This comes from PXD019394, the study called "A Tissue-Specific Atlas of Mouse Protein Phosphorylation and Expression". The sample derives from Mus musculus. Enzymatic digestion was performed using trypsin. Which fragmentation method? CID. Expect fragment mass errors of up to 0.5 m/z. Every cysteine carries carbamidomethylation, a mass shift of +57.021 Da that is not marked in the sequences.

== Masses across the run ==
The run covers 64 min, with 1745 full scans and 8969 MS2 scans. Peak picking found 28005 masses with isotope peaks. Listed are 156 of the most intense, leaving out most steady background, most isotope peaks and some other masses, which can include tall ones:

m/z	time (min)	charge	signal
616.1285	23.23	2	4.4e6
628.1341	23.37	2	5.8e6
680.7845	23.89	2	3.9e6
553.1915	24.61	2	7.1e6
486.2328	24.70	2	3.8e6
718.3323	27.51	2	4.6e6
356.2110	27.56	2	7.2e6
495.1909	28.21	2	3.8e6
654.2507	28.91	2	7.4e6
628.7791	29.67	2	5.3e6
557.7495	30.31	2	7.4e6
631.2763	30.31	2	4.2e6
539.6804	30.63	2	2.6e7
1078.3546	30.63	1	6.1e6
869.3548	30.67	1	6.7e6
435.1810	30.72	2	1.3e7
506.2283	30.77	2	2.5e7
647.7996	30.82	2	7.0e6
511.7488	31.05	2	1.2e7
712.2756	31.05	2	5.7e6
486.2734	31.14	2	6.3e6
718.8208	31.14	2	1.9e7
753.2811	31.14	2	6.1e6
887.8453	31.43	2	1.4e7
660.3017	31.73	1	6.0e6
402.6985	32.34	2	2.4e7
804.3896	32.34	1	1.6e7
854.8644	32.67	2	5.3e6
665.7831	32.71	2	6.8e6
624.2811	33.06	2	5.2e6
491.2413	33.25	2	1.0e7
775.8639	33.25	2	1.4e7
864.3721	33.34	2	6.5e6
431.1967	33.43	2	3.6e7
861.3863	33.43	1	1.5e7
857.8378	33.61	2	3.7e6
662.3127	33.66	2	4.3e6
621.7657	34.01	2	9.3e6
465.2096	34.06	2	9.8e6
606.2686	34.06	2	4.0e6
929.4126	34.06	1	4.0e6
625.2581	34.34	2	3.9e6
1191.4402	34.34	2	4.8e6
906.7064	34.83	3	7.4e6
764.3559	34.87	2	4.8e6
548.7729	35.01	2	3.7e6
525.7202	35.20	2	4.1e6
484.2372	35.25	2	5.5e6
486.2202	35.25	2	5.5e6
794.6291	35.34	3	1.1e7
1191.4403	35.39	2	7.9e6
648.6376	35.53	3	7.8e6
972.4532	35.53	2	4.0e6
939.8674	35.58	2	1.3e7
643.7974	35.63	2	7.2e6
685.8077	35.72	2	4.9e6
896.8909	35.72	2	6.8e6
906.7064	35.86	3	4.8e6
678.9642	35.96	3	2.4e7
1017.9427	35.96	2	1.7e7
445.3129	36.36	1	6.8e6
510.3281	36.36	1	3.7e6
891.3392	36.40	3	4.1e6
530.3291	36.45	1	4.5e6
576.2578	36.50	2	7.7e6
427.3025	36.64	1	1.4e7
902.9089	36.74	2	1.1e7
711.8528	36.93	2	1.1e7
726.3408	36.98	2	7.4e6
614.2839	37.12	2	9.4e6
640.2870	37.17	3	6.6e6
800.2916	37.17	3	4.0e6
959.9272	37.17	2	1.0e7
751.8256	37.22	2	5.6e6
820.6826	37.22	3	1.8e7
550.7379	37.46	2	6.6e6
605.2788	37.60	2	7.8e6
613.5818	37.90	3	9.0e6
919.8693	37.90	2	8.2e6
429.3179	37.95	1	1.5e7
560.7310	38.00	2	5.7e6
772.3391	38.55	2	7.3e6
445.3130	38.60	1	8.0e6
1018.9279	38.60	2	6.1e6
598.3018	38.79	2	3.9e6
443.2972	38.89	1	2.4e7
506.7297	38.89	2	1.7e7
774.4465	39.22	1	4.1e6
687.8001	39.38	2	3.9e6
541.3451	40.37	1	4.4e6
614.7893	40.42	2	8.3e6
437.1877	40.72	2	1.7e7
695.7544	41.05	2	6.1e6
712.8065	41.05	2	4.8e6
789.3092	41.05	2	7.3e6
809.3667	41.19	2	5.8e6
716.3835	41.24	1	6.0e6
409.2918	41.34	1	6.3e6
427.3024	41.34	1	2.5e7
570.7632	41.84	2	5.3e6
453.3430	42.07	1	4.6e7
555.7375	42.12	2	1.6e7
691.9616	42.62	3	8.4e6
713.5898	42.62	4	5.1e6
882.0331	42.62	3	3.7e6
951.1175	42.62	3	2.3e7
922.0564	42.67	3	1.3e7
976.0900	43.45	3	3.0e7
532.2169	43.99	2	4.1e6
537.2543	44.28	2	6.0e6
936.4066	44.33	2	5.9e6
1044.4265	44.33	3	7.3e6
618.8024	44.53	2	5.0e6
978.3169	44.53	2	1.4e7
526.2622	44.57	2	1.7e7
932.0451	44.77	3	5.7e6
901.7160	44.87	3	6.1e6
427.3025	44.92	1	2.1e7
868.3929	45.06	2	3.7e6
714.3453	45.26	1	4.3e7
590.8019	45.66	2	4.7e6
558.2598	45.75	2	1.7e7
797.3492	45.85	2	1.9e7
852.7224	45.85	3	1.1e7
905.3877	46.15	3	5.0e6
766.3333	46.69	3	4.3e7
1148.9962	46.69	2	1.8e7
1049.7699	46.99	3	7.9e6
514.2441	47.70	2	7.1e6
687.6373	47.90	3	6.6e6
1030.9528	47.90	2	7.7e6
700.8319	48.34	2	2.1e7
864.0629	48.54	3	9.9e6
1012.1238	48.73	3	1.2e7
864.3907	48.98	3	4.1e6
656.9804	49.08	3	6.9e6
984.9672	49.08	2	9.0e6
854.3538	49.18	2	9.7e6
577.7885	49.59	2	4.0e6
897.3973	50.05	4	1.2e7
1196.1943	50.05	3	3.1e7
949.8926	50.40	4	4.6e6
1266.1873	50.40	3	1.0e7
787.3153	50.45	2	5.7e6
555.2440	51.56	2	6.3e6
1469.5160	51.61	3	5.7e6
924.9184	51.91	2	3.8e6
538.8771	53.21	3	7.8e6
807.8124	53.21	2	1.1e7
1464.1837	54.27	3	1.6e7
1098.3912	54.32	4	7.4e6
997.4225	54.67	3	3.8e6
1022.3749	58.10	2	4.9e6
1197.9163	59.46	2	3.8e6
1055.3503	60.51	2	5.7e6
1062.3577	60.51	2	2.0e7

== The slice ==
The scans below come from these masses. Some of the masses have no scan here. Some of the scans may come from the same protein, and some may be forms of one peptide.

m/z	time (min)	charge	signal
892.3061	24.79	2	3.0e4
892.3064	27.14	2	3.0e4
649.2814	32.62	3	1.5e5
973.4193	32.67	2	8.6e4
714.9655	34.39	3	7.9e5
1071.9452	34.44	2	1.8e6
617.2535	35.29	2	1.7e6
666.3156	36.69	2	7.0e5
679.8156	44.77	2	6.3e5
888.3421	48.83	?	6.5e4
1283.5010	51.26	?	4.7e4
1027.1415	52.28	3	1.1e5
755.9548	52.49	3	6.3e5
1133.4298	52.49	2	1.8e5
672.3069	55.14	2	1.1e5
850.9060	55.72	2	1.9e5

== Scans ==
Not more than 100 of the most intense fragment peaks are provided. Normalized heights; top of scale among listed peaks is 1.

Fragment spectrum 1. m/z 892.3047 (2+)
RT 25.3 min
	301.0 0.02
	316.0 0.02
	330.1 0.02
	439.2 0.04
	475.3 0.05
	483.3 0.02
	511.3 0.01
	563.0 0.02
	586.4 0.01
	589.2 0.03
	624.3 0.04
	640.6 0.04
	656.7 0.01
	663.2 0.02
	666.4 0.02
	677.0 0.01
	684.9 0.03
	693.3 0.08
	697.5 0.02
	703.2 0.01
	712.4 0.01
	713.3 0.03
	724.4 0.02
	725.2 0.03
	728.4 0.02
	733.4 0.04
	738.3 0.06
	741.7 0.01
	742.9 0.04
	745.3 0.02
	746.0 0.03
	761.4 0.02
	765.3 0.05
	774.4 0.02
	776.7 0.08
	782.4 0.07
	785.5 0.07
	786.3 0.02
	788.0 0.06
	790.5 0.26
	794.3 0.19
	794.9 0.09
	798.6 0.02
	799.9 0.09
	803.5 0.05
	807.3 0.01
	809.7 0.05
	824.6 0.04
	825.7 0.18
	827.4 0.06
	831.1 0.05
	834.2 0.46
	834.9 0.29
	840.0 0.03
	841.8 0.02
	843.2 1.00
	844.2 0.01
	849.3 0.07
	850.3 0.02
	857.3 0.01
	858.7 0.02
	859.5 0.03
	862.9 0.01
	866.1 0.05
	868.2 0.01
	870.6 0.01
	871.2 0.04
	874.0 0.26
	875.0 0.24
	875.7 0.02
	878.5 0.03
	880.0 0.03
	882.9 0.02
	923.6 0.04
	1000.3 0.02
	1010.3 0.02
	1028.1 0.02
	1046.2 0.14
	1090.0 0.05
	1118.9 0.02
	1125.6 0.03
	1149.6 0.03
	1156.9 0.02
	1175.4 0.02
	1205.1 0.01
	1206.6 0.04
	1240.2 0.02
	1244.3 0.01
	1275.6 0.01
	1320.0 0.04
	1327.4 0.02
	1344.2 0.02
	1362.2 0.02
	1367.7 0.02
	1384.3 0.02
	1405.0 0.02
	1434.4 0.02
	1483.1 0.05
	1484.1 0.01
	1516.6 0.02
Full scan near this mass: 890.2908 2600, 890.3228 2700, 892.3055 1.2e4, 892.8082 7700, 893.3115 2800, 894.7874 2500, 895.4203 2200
Rank 1: TRLAS[Phospho]ESANDDNEDS[Phospho] - 70% / T[Phospho]RLASESANDDNEDS[Phospho] - 15% / TRLAS[Phospho]ES[Phospho]ANDDNEDS - 5%
The site of the modification is ambiguous.
Identified fragments for the leading candidate: 511.3 (b5-H3PO4); 640.6 (b6-H3PO4); 693.3 (b13-H3PO4++); 738.3 (b6); 798.6 (b8-H3PO4); 799.9 (b14++); 841.8 (y14++); 843.2 (precursor-H3PO4++); 871.2 (y7-NH3); 1046.2 (y9); 1125.6 (b10); 1244.3 (y11-H3PO4)

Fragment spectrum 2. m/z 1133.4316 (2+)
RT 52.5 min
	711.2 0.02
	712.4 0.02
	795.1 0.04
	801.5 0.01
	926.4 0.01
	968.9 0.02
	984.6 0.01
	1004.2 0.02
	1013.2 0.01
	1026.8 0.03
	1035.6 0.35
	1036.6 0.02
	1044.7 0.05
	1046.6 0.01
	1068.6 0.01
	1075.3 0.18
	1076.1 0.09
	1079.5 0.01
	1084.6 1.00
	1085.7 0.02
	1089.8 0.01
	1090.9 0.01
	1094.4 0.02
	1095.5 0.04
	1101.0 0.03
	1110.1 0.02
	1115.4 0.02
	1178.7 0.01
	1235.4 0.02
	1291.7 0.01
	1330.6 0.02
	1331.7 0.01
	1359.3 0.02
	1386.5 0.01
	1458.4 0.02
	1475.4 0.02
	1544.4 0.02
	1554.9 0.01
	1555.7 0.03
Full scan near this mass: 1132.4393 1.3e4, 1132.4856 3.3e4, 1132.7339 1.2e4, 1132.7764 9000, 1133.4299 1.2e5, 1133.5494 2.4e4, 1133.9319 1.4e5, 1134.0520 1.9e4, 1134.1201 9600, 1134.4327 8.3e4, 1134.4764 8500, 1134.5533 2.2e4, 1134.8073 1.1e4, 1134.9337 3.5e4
Rank 1: MWFDMPS[Phospho]ENTHVSGPS[Phospho]QR - 35% / MWFDMPSENTHVS[Phospho]GPS[Phospho]QR - 25% / MWFDMPS[Phospho]ENTHVS[Phospho]GPSQR - 15% / MWFDMPSENT[Phospho]HVSGPS[Phospho]QR - 10%
The site of the modification is ambiguous.
Identified fragments for the leading candidate: 795.1 (y14-H3PO4++); 1084.6 (precursor-H3PO4++)

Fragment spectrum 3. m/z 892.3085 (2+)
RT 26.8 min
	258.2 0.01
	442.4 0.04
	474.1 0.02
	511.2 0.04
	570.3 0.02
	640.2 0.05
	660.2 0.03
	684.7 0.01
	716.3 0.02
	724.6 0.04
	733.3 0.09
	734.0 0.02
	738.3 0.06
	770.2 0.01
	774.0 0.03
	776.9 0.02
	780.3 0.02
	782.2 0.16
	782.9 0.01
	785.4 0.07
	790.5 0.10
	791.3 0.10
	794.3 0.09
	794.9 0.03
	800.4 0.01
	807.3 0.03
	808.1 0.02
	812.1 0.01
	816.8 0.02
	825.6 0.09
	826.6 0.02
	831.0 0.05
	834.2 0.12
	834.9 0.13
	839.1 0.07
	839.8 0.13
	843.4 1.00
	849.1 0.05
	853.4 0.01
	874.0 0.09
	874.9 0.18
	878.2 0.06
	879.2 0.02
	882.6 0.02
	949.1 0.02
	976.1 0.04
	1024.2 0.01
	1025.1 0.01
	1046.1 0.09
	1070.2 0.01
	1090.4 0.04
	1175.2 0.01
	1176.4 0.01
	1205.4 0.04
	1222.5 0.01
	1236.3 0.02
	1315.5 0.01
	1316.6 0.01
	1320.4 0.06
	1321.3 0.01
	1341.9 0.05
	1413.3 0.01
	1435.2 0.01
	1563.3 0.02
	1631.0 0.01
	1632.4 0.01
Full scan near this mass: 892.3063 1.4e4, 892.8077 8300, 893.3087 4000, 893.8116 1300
Rank 1: TRLAS[Phospho]ES[Phospho]ANDDNEDS - 95%
Identified fragments: 442.4 (b4); 511.2 (b5-H3PO4); 640.2 (b6-H3PO4); 733.3 (b13-H3PO4++); 738.3 (b6); 782.2 (b13++); 791.3 (y7-NH3 or b14-H3PO4++); 807.3 (b7-H3PO4); 839.8 (b14++); 843.4 (precursor-H3PO4++); 878.2 (b8-H3PO4); 976.1 (b8); 1046.1 (y9); 1090.4 (b9); 1205.4 (b10); 1222.5 (b11-H3PO4); 1315.5 (y12-H3PO4); 1316.6 (y12-H3PO4 iso1); 1320.4 (b11); 1321.3 (b11 iso1); 1563.3 (b13)

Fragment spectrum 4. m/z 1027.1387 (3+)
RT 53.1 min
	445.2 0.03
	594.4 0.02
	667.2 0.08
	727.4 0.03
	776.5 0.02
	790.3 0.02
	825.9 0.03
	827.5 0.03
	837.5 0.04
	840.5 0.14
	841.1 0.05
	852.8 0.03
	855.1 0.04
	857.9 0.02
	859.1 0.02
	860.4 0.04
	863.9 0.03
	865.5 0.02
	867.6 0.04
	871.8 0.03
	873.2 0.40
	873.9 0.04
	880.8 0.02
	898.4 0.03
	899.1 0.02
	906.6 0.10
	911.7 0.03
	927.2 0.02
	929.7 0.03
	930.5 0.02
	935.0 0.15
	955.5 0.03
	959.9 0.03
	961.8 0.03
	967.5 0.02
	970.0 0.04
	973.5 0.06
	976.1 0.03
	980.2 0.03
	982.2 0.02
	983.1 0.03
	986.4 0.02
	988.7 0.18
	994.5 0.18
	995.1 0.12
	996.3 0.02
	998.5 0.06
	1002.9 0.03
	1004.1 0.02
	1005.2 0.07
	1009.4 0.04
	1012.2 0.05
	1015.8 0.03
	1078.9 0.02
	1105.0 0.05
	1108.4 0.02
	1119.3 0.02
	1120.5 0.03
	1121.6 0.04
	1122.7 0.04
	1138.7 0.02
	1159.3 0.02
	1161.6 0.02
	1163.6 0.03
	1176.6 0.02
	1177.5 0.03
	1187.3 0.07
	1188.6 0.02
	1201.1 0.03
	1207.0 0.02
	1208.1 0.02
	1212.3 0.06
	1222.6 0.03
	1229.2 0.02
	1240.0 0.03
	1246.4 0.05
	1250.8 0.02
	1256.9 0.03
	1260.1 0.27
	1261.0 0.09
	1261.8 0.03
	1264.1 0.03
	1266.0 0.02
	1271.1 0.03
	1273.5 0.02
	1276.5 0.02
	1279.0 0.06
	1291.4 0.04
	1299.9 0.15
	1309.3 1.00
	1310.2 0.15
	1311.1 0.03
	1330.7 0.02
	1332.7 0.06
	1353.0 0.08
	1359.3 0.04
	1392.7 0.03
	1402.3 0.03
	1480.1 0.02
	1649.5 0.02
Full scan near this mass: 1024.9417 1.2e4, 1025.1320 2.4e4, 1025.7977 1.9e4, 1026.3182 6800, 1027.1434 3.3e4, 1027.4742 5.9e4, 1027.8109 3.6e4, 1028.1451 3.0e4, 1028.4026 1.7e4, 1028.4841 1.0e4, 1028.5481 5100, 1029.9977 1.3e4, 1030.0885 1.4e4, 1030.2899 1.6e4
Rank 1: YLSVPPS[Phospho]PSISESRS[Phospho]PPEGDTTLFLSR - 30% / YLSVPPSPS[Phospho]ISESRS[Phospho]PPEGDTTLFLSR - 25% / YLSVPPSPSISES[Phospho]RS[Phospho]PPEGDTTLFLSR - 15% / YLSVPPS[Phospho]PSISES[Phospho]RSPPEGDTTLFLSR - 5%
The site of the modification is ambiguous.
Identified fragments for the leading candidate: 445.2 (b4-H2O); 667.2 (y12++); 837.5 (y7); 873.2 (y23+++); 873.9 (b16-H3PO4++); 906.6 (y24+++); 994.5 (precursor-H3PO4+++); 1009.4 (y9); 1015.8 (b19-H3PO4++); 1138.7 (y10); 1260.1 (y23-H3PO4++); 1299.9 (y23-H2O++); 1309.3 (y23++); 1332.7 (y12); 1353.0 (b24++ or y25-H3PO4++); 1402.3 (y25++)

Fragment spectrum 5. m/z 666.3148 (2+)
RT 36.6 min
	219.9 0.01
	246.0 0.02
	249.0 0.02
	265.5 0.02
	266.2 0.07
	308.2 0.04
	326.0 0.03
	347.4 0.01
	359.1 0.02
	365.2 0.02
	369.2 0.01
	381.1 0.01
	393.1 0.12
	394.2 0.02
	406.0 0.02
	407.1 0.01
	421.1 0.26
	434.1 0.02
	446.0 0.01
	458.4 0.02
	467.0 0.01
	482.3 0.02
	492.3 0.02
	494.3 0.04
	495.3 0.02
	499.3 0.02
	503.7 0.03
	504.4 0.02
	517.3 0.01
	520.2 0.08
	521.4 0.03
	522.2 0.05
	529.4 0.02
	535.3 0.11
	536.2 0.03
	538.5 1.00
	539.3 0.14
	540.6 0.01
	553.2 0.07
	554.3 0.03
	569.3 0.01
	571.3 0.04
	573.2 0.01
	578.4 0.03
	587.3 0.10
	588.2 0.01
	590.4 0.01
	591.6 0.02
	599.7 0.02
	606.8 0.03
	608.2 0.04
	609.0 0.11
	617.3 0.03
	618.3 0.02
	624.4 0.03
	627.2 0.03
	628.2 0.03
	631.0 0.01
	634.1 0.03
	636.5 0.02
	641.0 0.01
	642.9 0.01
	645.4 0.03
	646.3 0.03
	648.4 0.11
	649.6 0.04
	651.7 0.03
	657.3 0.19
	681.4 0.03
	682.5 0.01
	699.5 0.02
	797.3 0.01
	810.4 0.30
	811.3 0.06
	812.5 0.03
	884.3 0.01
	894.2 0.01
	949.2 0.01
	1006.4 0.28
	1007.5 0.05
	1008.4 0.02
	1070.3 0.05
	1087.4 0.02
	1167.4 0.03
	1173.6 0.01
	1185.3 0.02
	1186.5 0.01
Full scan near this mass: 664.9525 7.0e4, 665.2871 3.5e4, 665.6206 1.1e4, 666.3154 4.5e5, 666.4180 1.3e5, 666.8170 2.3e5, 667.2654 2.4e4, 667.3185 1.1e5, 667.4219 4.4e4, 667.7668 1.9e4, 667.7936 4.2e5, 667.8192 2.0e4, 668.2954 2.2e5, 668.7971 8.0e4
Rank 1: ASS[Phospho]PVFGATSTVK - 99%
Identified fragments: 246.0 (y2); 308.2 (b3-H2O); 326.0 (b3); 494.3 (a5); 522.2 (b5); 535.3 (y5); 536.2 (y5 iso1); 538.5 (y11-H3PO4++); 571.3 (b6-H3PO4); 587.3 (y11++); 628.2 (b7-H3PO4); 645.4 (y7-H2O); 657.3 (precursor-H2O++); 810.4 (y8); 811.3 (y8 iso1); 1006.4 (y10); 1007.5 (y10 iso1); 1167.4 (b12-H2O)

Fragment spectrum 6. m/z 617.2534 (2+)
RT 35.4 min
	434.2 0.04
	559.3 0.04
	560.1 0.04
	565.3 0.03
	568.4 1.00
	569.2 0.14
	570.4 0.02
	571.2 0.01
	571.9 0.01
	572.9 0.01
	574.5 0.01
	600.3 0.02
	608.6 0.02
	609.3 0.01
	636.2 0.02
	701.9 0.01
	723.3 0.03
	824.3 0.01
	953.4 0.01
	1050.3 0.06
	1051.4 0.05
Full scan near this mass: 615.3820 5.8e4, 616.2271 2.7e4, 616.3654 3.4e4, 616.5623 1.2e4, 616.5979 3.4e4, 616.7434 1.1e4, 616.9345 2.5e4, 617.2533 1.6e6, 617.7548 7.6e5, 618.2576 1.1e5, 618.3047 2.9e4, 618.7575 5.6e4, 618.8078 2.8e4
Rank 1: IS[Phospho]ETSAMCVR - 98%
Identified fragments: 434.2 (y3); 565.3 (y4); 568.4 (precursor-H3PO4++); 571.2 (b6-H3PO4); 723.3 (y6)

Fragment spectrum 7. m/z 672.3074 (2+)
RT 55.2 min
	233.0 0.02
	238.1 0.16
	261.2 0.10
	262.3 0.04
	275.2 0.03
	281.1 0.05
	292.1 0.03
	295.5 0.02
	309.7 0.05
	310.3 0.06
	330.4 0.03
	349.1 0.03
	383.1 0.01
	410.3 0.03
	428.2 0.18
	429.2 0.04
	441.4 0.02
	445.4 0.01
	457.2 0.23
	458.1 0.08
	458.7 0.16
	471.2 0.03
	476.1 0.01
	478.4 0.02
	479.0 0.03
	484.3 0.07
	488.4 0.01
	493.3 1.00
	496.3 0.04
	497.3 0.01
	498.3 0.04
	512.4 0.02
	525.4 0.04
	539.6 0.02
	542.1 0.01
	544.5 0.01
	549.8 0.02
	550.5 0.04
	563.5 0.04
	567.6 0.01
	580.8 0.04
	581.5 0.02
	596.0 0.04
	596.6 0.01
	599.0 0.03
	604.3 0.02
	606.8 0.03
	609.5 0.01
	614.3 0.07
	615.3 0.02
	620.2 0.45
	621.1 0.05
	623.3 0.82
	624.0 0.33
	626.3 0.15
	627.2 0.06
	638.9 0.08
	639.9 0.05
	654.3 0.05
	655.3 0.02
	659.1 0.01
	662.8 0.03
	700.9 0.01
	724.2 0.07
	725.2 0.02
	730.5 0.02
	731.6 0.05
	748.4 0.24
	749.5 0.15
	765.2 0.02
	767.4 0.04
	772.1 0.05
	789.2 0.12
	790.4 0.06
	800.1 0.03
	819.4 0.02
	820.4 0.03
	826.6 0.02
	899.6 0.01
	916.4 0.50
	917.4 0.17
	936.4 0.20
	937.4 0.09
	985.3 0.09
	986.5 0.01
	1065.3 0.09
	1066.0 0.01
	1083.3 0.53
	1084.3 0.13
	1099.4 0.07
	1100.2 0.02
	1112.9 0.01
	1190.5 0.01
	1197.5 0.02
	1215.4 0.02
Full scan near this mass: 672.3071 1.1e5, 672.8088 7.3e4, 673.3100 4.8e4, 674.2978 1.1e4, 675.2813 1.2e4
Rank 1: FLS[Phospho]PAQYFYK - 99%
Identified fragments: 233.0 (a2); 261.2 (b2); 292.1 (y2-H2O); 310.3 (y2); 428.2 (b3); 429.2 (b3 iso1); 457.2 (y3); 458.1 (y3 iso1); 458.7 (y7++); 493.3 (y8-H3PO4++); 498.3 (b5-H3PO4); 620.2 (y4); 621.1 (y4 iso1); 623.3 (precursor-H3PO4++); 626.3 (b6-H3PO4); 627.2 (b6-H3PO4 iso1); 724.2 (b6); 725.2 (b6 iso1); 748.4 (y5); 749.5 (y5 iso1); 789.2 (b7-H3PO4); 819.4 (y6); 916.4 (y7); 917.4 (y7 iso1); 936.4 (b8-H3PO4); 937.4 (b8-H3PO4 iso1); 985.3 (y8-H3PO4); 986.5 (y8-H3PO4 iso1); 1065.3 (y8-H2O); 1083.3 (y8); 1084.3 (y8 iso1); 1099.4 (b9-H3PO4)

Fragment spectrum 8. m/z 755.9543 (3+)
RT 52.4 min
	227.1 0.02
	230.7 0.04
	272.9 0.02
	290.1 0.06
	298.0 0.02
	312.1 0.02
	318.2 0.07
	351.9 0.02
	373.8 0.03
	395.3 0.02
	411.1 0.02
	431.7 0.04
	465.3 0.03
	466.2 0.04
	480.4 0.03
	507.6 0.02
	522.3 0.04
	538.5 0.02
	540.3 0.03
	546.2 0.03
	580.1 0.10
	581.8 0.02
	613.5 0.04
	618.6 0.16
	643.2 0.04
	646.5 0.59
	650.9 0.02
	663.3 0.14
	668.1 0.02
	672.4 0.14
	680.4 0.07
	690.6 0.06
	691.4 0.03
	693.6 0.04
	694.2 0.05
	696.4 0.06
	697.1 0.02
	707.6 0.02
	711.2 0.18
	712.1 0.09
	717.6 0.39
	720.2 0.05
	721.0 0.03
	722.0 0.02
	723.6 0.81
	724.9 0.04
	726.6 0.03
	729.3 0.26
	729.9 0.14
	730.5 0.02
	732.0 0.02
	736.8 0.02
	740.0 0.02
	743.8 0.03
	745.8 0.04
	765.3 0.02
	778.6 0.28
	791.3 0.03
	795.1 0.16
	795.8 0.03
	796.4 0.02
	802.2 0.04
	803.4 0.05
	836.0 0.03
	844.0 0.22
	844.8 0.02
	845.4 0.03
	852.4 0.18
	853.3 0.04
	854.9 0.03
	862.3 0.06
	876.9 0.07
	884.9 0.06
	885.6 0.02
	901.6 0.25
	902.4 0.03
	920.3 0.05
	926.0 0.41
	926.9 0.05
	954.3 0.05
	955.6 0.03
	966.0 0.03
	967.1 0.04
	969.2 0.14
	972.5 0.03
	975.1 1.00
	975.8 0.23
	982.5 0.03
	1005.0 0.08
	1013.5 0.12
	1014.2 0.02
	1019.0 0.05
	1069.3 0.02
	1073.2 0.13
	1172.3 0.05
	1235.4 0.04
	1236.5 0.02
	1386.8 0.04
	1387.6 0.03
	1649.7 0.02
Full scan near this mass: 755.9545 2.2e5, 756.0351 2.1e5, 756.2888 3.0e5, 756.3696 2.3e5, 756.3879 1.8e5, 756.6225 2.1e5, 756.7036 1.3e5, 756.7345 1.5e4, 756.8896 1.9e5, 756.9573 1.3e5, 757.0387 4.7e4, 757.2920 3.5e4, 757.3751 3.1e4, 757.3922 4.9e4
Rank 1: MWFDMPS[Phospho]ENT[Phospho]HVSGPSQR - 30% / MWFDMPSENTHVS[Phospho]GPS[Phospho]QR - 25% / MWFDMPS[Phospho]ENTHVS[Phospho]GPSQR - 15% / MWFDMPSENT[Phospho]HVS[Phospho]GPSQR - 10%
The site of the modification is ambiguous.
Identified fragments for the leading candidate: 290.1 (a2); 318.2 (b2); 465.3 (b3); 580.1 (b4); 581.8 (y10++); 646.5 (y11++); 711.2 (b5); 712.1 (b5 iso1); 723.6 (precursor-H3PO4+++); 729.3 (y13-H3PO4++); 729.9 (y12++); 778.6 (y13++); 795.1 (y14-H3PO4++); 844.0 (y14++); 852.4 (y15-H3PO4++); 901.6 (y15++); 926.0 (y16-H3PO4++); 975.1 (b7 or y16++); 982.5 (b16++); 1019.0 (y17-H3PO4++)

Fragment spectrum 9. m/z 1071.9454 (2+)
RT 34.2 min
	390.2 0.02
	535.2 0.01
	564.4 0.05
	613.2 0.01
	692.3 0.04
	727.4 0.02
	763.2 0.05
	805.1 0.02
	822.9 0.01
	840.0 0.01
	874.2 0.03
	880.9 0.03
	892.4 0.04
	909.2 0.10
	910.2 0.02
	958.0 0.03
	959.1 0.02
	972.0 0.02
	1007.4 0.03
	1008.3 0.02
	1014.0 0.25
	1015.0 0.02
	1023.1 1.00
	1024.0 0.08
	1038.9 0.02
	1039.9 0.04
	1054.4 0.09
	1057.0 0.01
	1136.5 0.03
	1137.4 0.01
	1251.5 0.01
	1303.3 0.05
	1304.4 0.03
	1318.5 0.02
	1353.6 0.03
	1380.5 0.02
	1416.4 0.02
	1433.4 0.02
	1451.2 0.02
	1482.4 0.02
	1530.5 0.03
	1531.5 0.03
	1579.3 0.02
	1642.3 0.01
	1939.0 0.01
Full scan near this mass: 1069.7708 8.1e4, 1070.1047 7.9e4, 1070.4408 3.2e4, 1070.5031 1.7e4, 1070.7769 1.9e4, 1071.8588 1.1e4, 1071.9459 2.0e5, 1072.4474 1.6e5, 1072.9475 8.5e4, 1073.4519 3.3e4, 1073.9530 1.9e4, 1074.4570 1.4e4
Rank 1: LDGPTENIS[Phospho]EDEAQSSSQR - 99%
Identified fragments: 390.2 (y3); 564.4 (y5); 613.2 (b6); 692.3 (y6); 763.2 (y7); 874.2 (y8-H2O); 892.4 (y8); 909.2 (y17-H3PO4++ or b9-H3PO4); 958.0 (y17++); 1023.1 (precursor-H3PO4++); 1251.5 (b11); 1303.3 (y11); 1304.4 (y11 iso1); 1318.5 (y12-H3PO4); 1353.6 (b13-H3PO4); 1380.5 (b12); 1416.4 (y12); 1433.4 (b13-H2O); 1530.5 (y13); 1531.5 (y13 iso1); 1579.3 (b14)

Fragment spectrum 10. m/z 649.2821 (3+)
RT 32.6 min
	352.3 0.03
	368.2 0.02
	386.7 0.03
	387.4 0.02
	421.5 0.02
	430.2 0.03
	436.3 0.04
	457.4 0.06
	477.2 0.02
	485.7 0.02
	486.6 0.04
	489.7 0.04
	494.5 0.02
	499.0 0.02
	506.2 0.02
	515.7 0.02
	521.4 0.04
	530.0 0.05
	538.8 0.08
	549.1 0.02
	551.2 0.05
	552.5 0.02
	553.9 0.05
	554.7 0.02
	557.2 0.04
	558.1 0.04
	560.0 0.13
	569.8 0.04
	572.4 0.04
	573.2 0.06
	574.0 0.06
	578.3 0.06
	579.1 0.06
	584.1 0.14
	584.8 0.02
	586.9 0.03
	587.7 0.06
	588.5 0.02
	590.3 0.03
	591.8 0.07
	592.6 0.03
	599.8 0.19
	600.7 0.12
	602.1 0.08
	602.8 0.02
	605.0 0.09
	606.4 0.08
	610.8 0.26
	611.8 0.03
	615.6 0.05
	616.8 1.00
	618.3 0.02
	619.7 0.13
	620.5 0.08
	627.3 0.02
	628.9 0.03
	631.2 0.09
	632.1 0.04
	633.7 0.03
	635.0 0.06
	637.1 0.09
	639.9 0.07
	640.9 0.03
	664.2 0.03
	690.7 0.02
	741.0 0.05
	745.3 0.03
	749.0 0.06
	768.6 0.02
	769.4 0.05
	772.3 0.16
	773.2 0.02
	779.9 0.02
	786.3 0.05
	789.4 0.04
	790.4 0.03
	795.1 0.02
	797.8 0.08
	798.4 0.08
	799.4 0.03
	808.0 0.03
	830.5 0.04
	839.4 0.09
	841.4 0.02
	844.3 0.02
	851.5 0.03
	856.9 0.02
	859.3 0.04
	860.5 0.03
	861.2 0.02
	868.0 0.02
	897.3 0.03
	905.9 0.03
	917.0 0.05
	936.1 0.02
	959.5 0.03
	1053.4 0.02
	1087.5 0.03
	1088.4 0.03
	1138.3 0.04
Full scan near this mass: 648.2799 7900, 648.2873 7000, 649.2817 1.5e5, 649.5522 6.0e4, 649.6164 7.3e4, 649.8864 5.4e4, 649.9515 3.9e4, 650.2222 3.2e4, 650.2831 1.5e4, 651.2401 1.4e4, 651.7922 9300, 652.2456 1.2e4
Rank 1: LGT[Phospho]GGGGS[Phospho]PDKSPSAQELK - 98%
Identified fragments: 538.8 (b12-H3PO4++); 616.8 (precursor-H3PO4+++); 631.2 (b14-H3PO4++); 772.3 (y7); 773.2 (y7 iso1); 797.8 (y16++); 839.4 (y17-H3PO4++); 844.3 (b9); 851.5 (b18-H3PO4++); 1087.5 (b11)

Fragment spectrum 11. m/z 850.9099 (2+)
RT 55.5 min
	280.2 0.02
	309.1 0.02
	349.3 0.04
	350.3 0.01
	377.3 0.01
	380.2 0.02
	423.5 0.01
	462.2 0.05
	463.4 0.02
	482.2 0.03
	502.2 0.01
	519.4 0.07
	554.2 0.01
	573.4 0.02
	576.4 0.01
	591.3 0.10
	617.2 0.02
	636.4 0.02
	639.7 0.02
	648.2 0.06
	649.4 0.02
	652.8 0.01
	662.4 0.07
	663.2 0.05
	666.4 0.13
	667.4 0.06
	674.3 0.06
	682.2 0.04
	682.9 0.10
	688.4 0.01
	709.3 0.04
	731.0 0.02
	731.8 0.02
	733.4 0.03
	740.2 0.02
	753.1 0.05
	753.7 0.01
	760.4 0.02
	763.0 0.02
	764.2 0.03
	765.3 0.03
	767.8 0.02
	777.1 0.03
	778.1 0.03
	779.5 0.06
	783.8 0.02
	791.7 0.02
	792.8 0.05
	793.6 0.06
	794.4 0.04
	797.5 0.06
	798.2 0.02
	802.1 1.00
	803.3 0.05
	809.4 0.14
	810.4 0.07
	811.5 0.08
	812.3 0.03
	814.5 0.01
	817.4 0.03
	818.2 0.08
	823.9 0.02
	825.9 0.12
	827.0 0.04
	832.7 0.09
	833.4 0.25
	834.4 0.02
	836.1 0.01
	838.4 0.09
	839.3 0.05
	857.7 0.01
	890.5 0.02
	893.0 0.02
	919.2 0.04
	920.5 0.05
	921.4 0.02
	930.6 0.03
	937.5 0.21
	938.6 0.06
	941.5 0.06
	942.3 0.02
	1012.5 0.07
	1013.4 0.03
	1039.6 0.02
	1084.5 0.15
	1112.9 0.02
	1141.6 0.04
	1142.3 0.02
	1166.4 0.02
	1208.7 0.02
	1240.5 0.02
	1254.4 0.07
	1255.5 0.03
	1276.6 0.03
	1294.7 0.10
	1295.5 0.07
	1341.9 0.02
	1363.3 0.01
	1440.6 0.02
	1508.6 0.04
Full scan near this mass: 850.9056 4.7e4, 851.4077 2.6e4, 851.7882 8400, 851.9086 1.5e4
Rank 1: [Gln->pyro-Glu]-QKS[Phospho]PLFQFAEISSR - 99%
Identified fragments: 309.1 (b3-H3PO4); 349.3 (y3); 462.2 (y4); 519.4 (b5-H3PO4); 591.3 (y5); 662.4 (y6); 666.4 (b6-H3PO4); 667.4 (b6-H3PO4 iso1); 764.2 (b6); 802.1 (precursor-H3PO4++); 809.4 (y7); 810.4 (y7 iso1); 920.5 (y8-NH3); 921.4 (y8-NH3 iso1); 937.5 (y8); 938.6 (y8 iso1); 941.5 (b8-H3PO4); 942.3 (b8-H3PO4 iso1); 1012.5 (b9-H3PO4); 1013.4 (b9-H3PO4 iso1); 1084.5 (y9); 1141.6 (b10-H3PO4); 1276.6 (y11-H2O); 1294.7 (y11); 1295.5 (y11 iso1)

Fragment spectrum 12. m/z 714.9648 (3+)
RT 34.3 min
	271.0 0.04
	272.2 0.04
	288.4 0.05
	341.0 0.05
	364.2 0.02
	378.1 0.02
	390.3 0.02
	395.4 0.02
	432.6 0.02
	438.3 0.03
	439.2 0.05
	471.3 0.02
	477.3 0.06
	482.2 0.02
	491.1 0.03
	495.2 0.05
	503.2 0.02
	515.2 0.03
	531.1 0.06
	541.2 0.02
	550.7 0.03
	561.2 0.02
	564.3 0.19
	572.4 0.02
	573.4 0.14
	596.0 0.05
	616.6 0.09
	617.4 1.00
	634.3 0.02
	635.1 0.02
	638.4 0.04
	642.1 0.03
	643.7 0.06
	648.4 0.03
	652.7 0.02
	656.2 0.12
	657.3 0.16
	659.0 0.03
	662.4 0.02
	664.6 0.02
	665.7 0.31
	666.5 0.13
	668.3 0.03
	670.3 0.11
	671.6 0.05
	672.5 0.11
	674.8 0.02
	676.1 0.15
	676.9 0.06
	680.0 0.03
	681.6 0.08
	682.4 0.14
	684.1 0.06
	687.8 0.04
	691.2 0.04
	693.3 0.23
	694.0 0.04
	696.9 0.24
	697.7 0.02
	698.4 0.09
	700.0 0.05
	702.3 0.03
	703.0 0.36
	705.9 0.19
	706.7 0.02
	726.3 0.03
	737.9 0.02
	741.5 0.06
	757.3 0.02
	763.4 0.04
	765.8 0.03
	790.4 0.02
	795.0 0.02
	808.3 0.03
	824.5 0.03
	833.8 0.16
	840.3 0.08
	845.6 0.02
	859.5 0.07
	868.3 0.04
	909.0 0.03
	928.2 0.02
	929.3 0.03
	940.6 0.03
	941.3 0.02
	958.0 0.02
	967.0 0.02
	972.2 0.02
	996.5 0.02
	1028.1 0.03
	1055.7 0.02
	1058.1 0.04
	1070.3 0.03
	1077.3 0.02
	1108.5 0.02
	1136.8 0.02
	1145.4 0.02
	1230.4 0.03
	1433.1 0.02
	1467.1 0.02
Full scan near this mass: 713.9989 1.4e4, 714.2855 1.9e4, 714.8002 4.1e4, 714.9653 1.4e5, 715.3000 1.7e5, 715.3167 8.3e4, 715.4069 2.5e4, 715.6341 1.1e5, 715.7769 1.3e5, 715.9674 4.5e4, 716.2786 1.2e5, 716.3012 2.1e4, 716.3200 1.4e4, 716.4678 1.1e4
The same neutral mass as scan 9, at another charge and at about the same time. Recurring here: that scan's y3, y5, y7 and y17++.
Rank 1: LDGPTENIS[Phospho]EDEAQSSSQR - 90%
Identified fragments: 390.3 (y3); 477.3 (y4); 564.3 (y5); 617.4 (b11-H2O++); 741.5 (b14-H3PO4++); 763.4 (y7); 765.8 (y13++); 833.8 (b15++); 840.3 (b8); 909.0 (y17-H3PO4++); 958.0 (y17++)

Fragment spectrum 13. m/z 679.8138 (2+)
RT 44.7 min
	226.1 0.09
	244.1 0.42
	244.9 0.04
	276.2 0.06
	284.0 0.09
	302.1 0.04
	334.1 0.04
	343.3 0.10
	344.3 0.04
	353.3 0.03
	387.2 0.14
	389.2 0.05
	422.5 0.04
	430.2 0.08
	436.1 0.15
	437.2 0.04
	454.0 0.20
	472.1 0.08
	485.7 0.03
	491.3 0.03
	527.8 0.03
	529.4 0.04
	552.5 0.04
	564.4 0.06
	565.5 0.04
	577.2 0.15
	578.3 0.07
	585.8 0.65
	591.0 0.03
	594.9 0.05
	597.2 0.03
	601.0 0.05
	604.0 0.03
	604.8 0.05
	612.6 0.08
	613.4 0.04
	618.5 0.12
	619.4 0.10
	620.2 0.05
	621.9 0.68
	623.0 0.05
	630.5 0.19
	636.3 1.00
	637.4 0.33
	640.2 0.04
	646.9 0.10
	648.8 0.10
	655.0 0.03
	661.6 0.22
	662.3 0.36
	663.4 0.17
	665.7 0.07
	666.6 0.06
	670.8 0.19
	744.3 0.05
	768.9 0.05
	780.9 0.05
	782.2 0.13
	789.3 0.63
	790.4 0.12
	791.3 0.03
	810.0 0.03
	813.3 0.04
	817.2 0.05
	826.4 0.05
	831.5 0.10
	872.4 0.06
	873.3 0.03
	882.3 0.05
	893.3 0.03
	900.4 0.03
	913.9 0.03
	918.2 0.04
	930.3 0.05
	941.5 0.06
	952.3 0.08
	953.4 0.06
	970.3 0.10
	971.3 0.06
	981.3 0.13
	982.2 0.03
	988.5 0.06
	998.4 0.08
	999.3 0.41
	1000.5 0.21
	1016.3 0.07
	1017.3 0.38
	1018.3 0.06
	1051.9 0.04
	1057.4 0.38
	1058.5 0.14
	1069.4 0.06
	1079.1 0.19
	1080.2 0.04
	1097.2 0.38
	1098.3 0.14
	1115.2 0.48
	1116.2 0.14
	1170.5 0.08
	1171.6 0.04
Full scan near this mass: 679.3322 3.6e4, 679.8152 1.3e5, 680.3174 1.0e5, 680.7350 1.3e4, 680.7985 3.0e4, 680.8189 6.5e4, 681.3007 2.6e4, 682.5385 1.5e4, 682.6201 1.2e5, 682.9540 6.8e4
Rank 1: TSLST[Phospho]PDFSVPK - 99%
Identified fragments: 226.1 (y2-H2O); 244.1 (y2); 284.0 (b3-H2O); 302.1 (b3); 343.3 (y3); 389.2 (b4); 430.2 (y4); 472.1 (b5-H3PO4); 485.7 (y8++); 577.2 (y5); 578.3 (y5 iso1); 585.8 (y10++); 670.8 (precursor-H2O++); 782.2 (b7); 789.3 (y7); 790.4 (y7 iso1); 872.4 (y8-H3PO4); 873.3 (y8-H3PO4 iso1); 952.3 (y8-H2O); 970.3 (y8); 971.3 (y8 iso1); 1016.3 (b9); 1057.4 (y9); 1058.5 (y9 iso1); 1170.5 (y10); 1171.6 (y10 iso1)

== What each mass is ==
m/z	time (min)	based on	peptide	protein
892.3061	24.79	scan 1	TRLAS[Phospho]ESANDDNEDS[Phospho] (site uncertain)	Hdgfl2
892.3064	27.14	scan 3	TRLAS[Phospho]ES[Phospho]ANDDNEDS	Hdgfl2
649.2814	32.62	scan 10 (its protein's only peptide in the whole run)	LGT[Phospho]GGGGS[Phospho]PDKSPSAQELK	Stub1 (rests on one peptide)
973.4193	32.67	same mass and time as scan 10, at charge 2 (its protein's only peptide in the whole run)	LGT[Phospho]GGGGS[Phospho]PDKSPSAQELK	Stub1 (rests on one peptide)
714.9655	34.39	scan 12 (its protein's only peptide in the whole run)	LDGPTENIS[Phospho]EDEAQSSSQR	Larp1b (rests on one peptide)
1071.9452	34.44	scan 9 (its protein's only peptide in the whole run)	LDGPTENIS[Phospho]EDEAQSSSQR	Larp1b (rests on one peptide)
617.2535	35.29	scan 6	IS[Phospho]ETSAMCVR	Sycp2
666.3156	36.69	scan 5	ASS[Phospho]PVFGATSTVK	Rbbp8
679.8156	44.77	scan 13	TSLST[Phospho]PDFSVPK	Sycp2
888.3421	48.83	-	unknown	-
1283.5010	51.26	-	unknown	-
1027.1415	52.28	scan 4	YLSVPPS[Phospho]PSISESRS[Phospho]PPEGDTTLFLSR (only a guess)	Dido1, if the peptide is right
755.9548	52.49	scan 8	MWFDMPS[Phospho]ENT[Phospho]HVSGPSQR (site uncertain)	Sycp2
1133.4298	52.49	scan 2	MWFDMPS[Phospho]ENTHVSGPS[Phospho]QR (site uncertain)	Sycp2
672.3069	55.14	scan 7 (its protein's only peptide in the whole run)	FLS[Phospho]PAQYFYK	Mdm1 (rests on one peptide)
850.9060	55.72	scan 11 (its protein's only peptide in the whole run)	[Gln->pyro-Glu]-QKS[Phospho]PLFQFAEISSR	Bbx (rests on one peptide)

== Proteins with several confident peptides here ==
- Scans 2, 6, 8 and 13: 3 peptides of Synaptonemal complex protein 2 (Sycp2, Q9CUU3). These scans cover residues 1143-1152, 1244-1261 and 1309-1320 of its 1500 residues.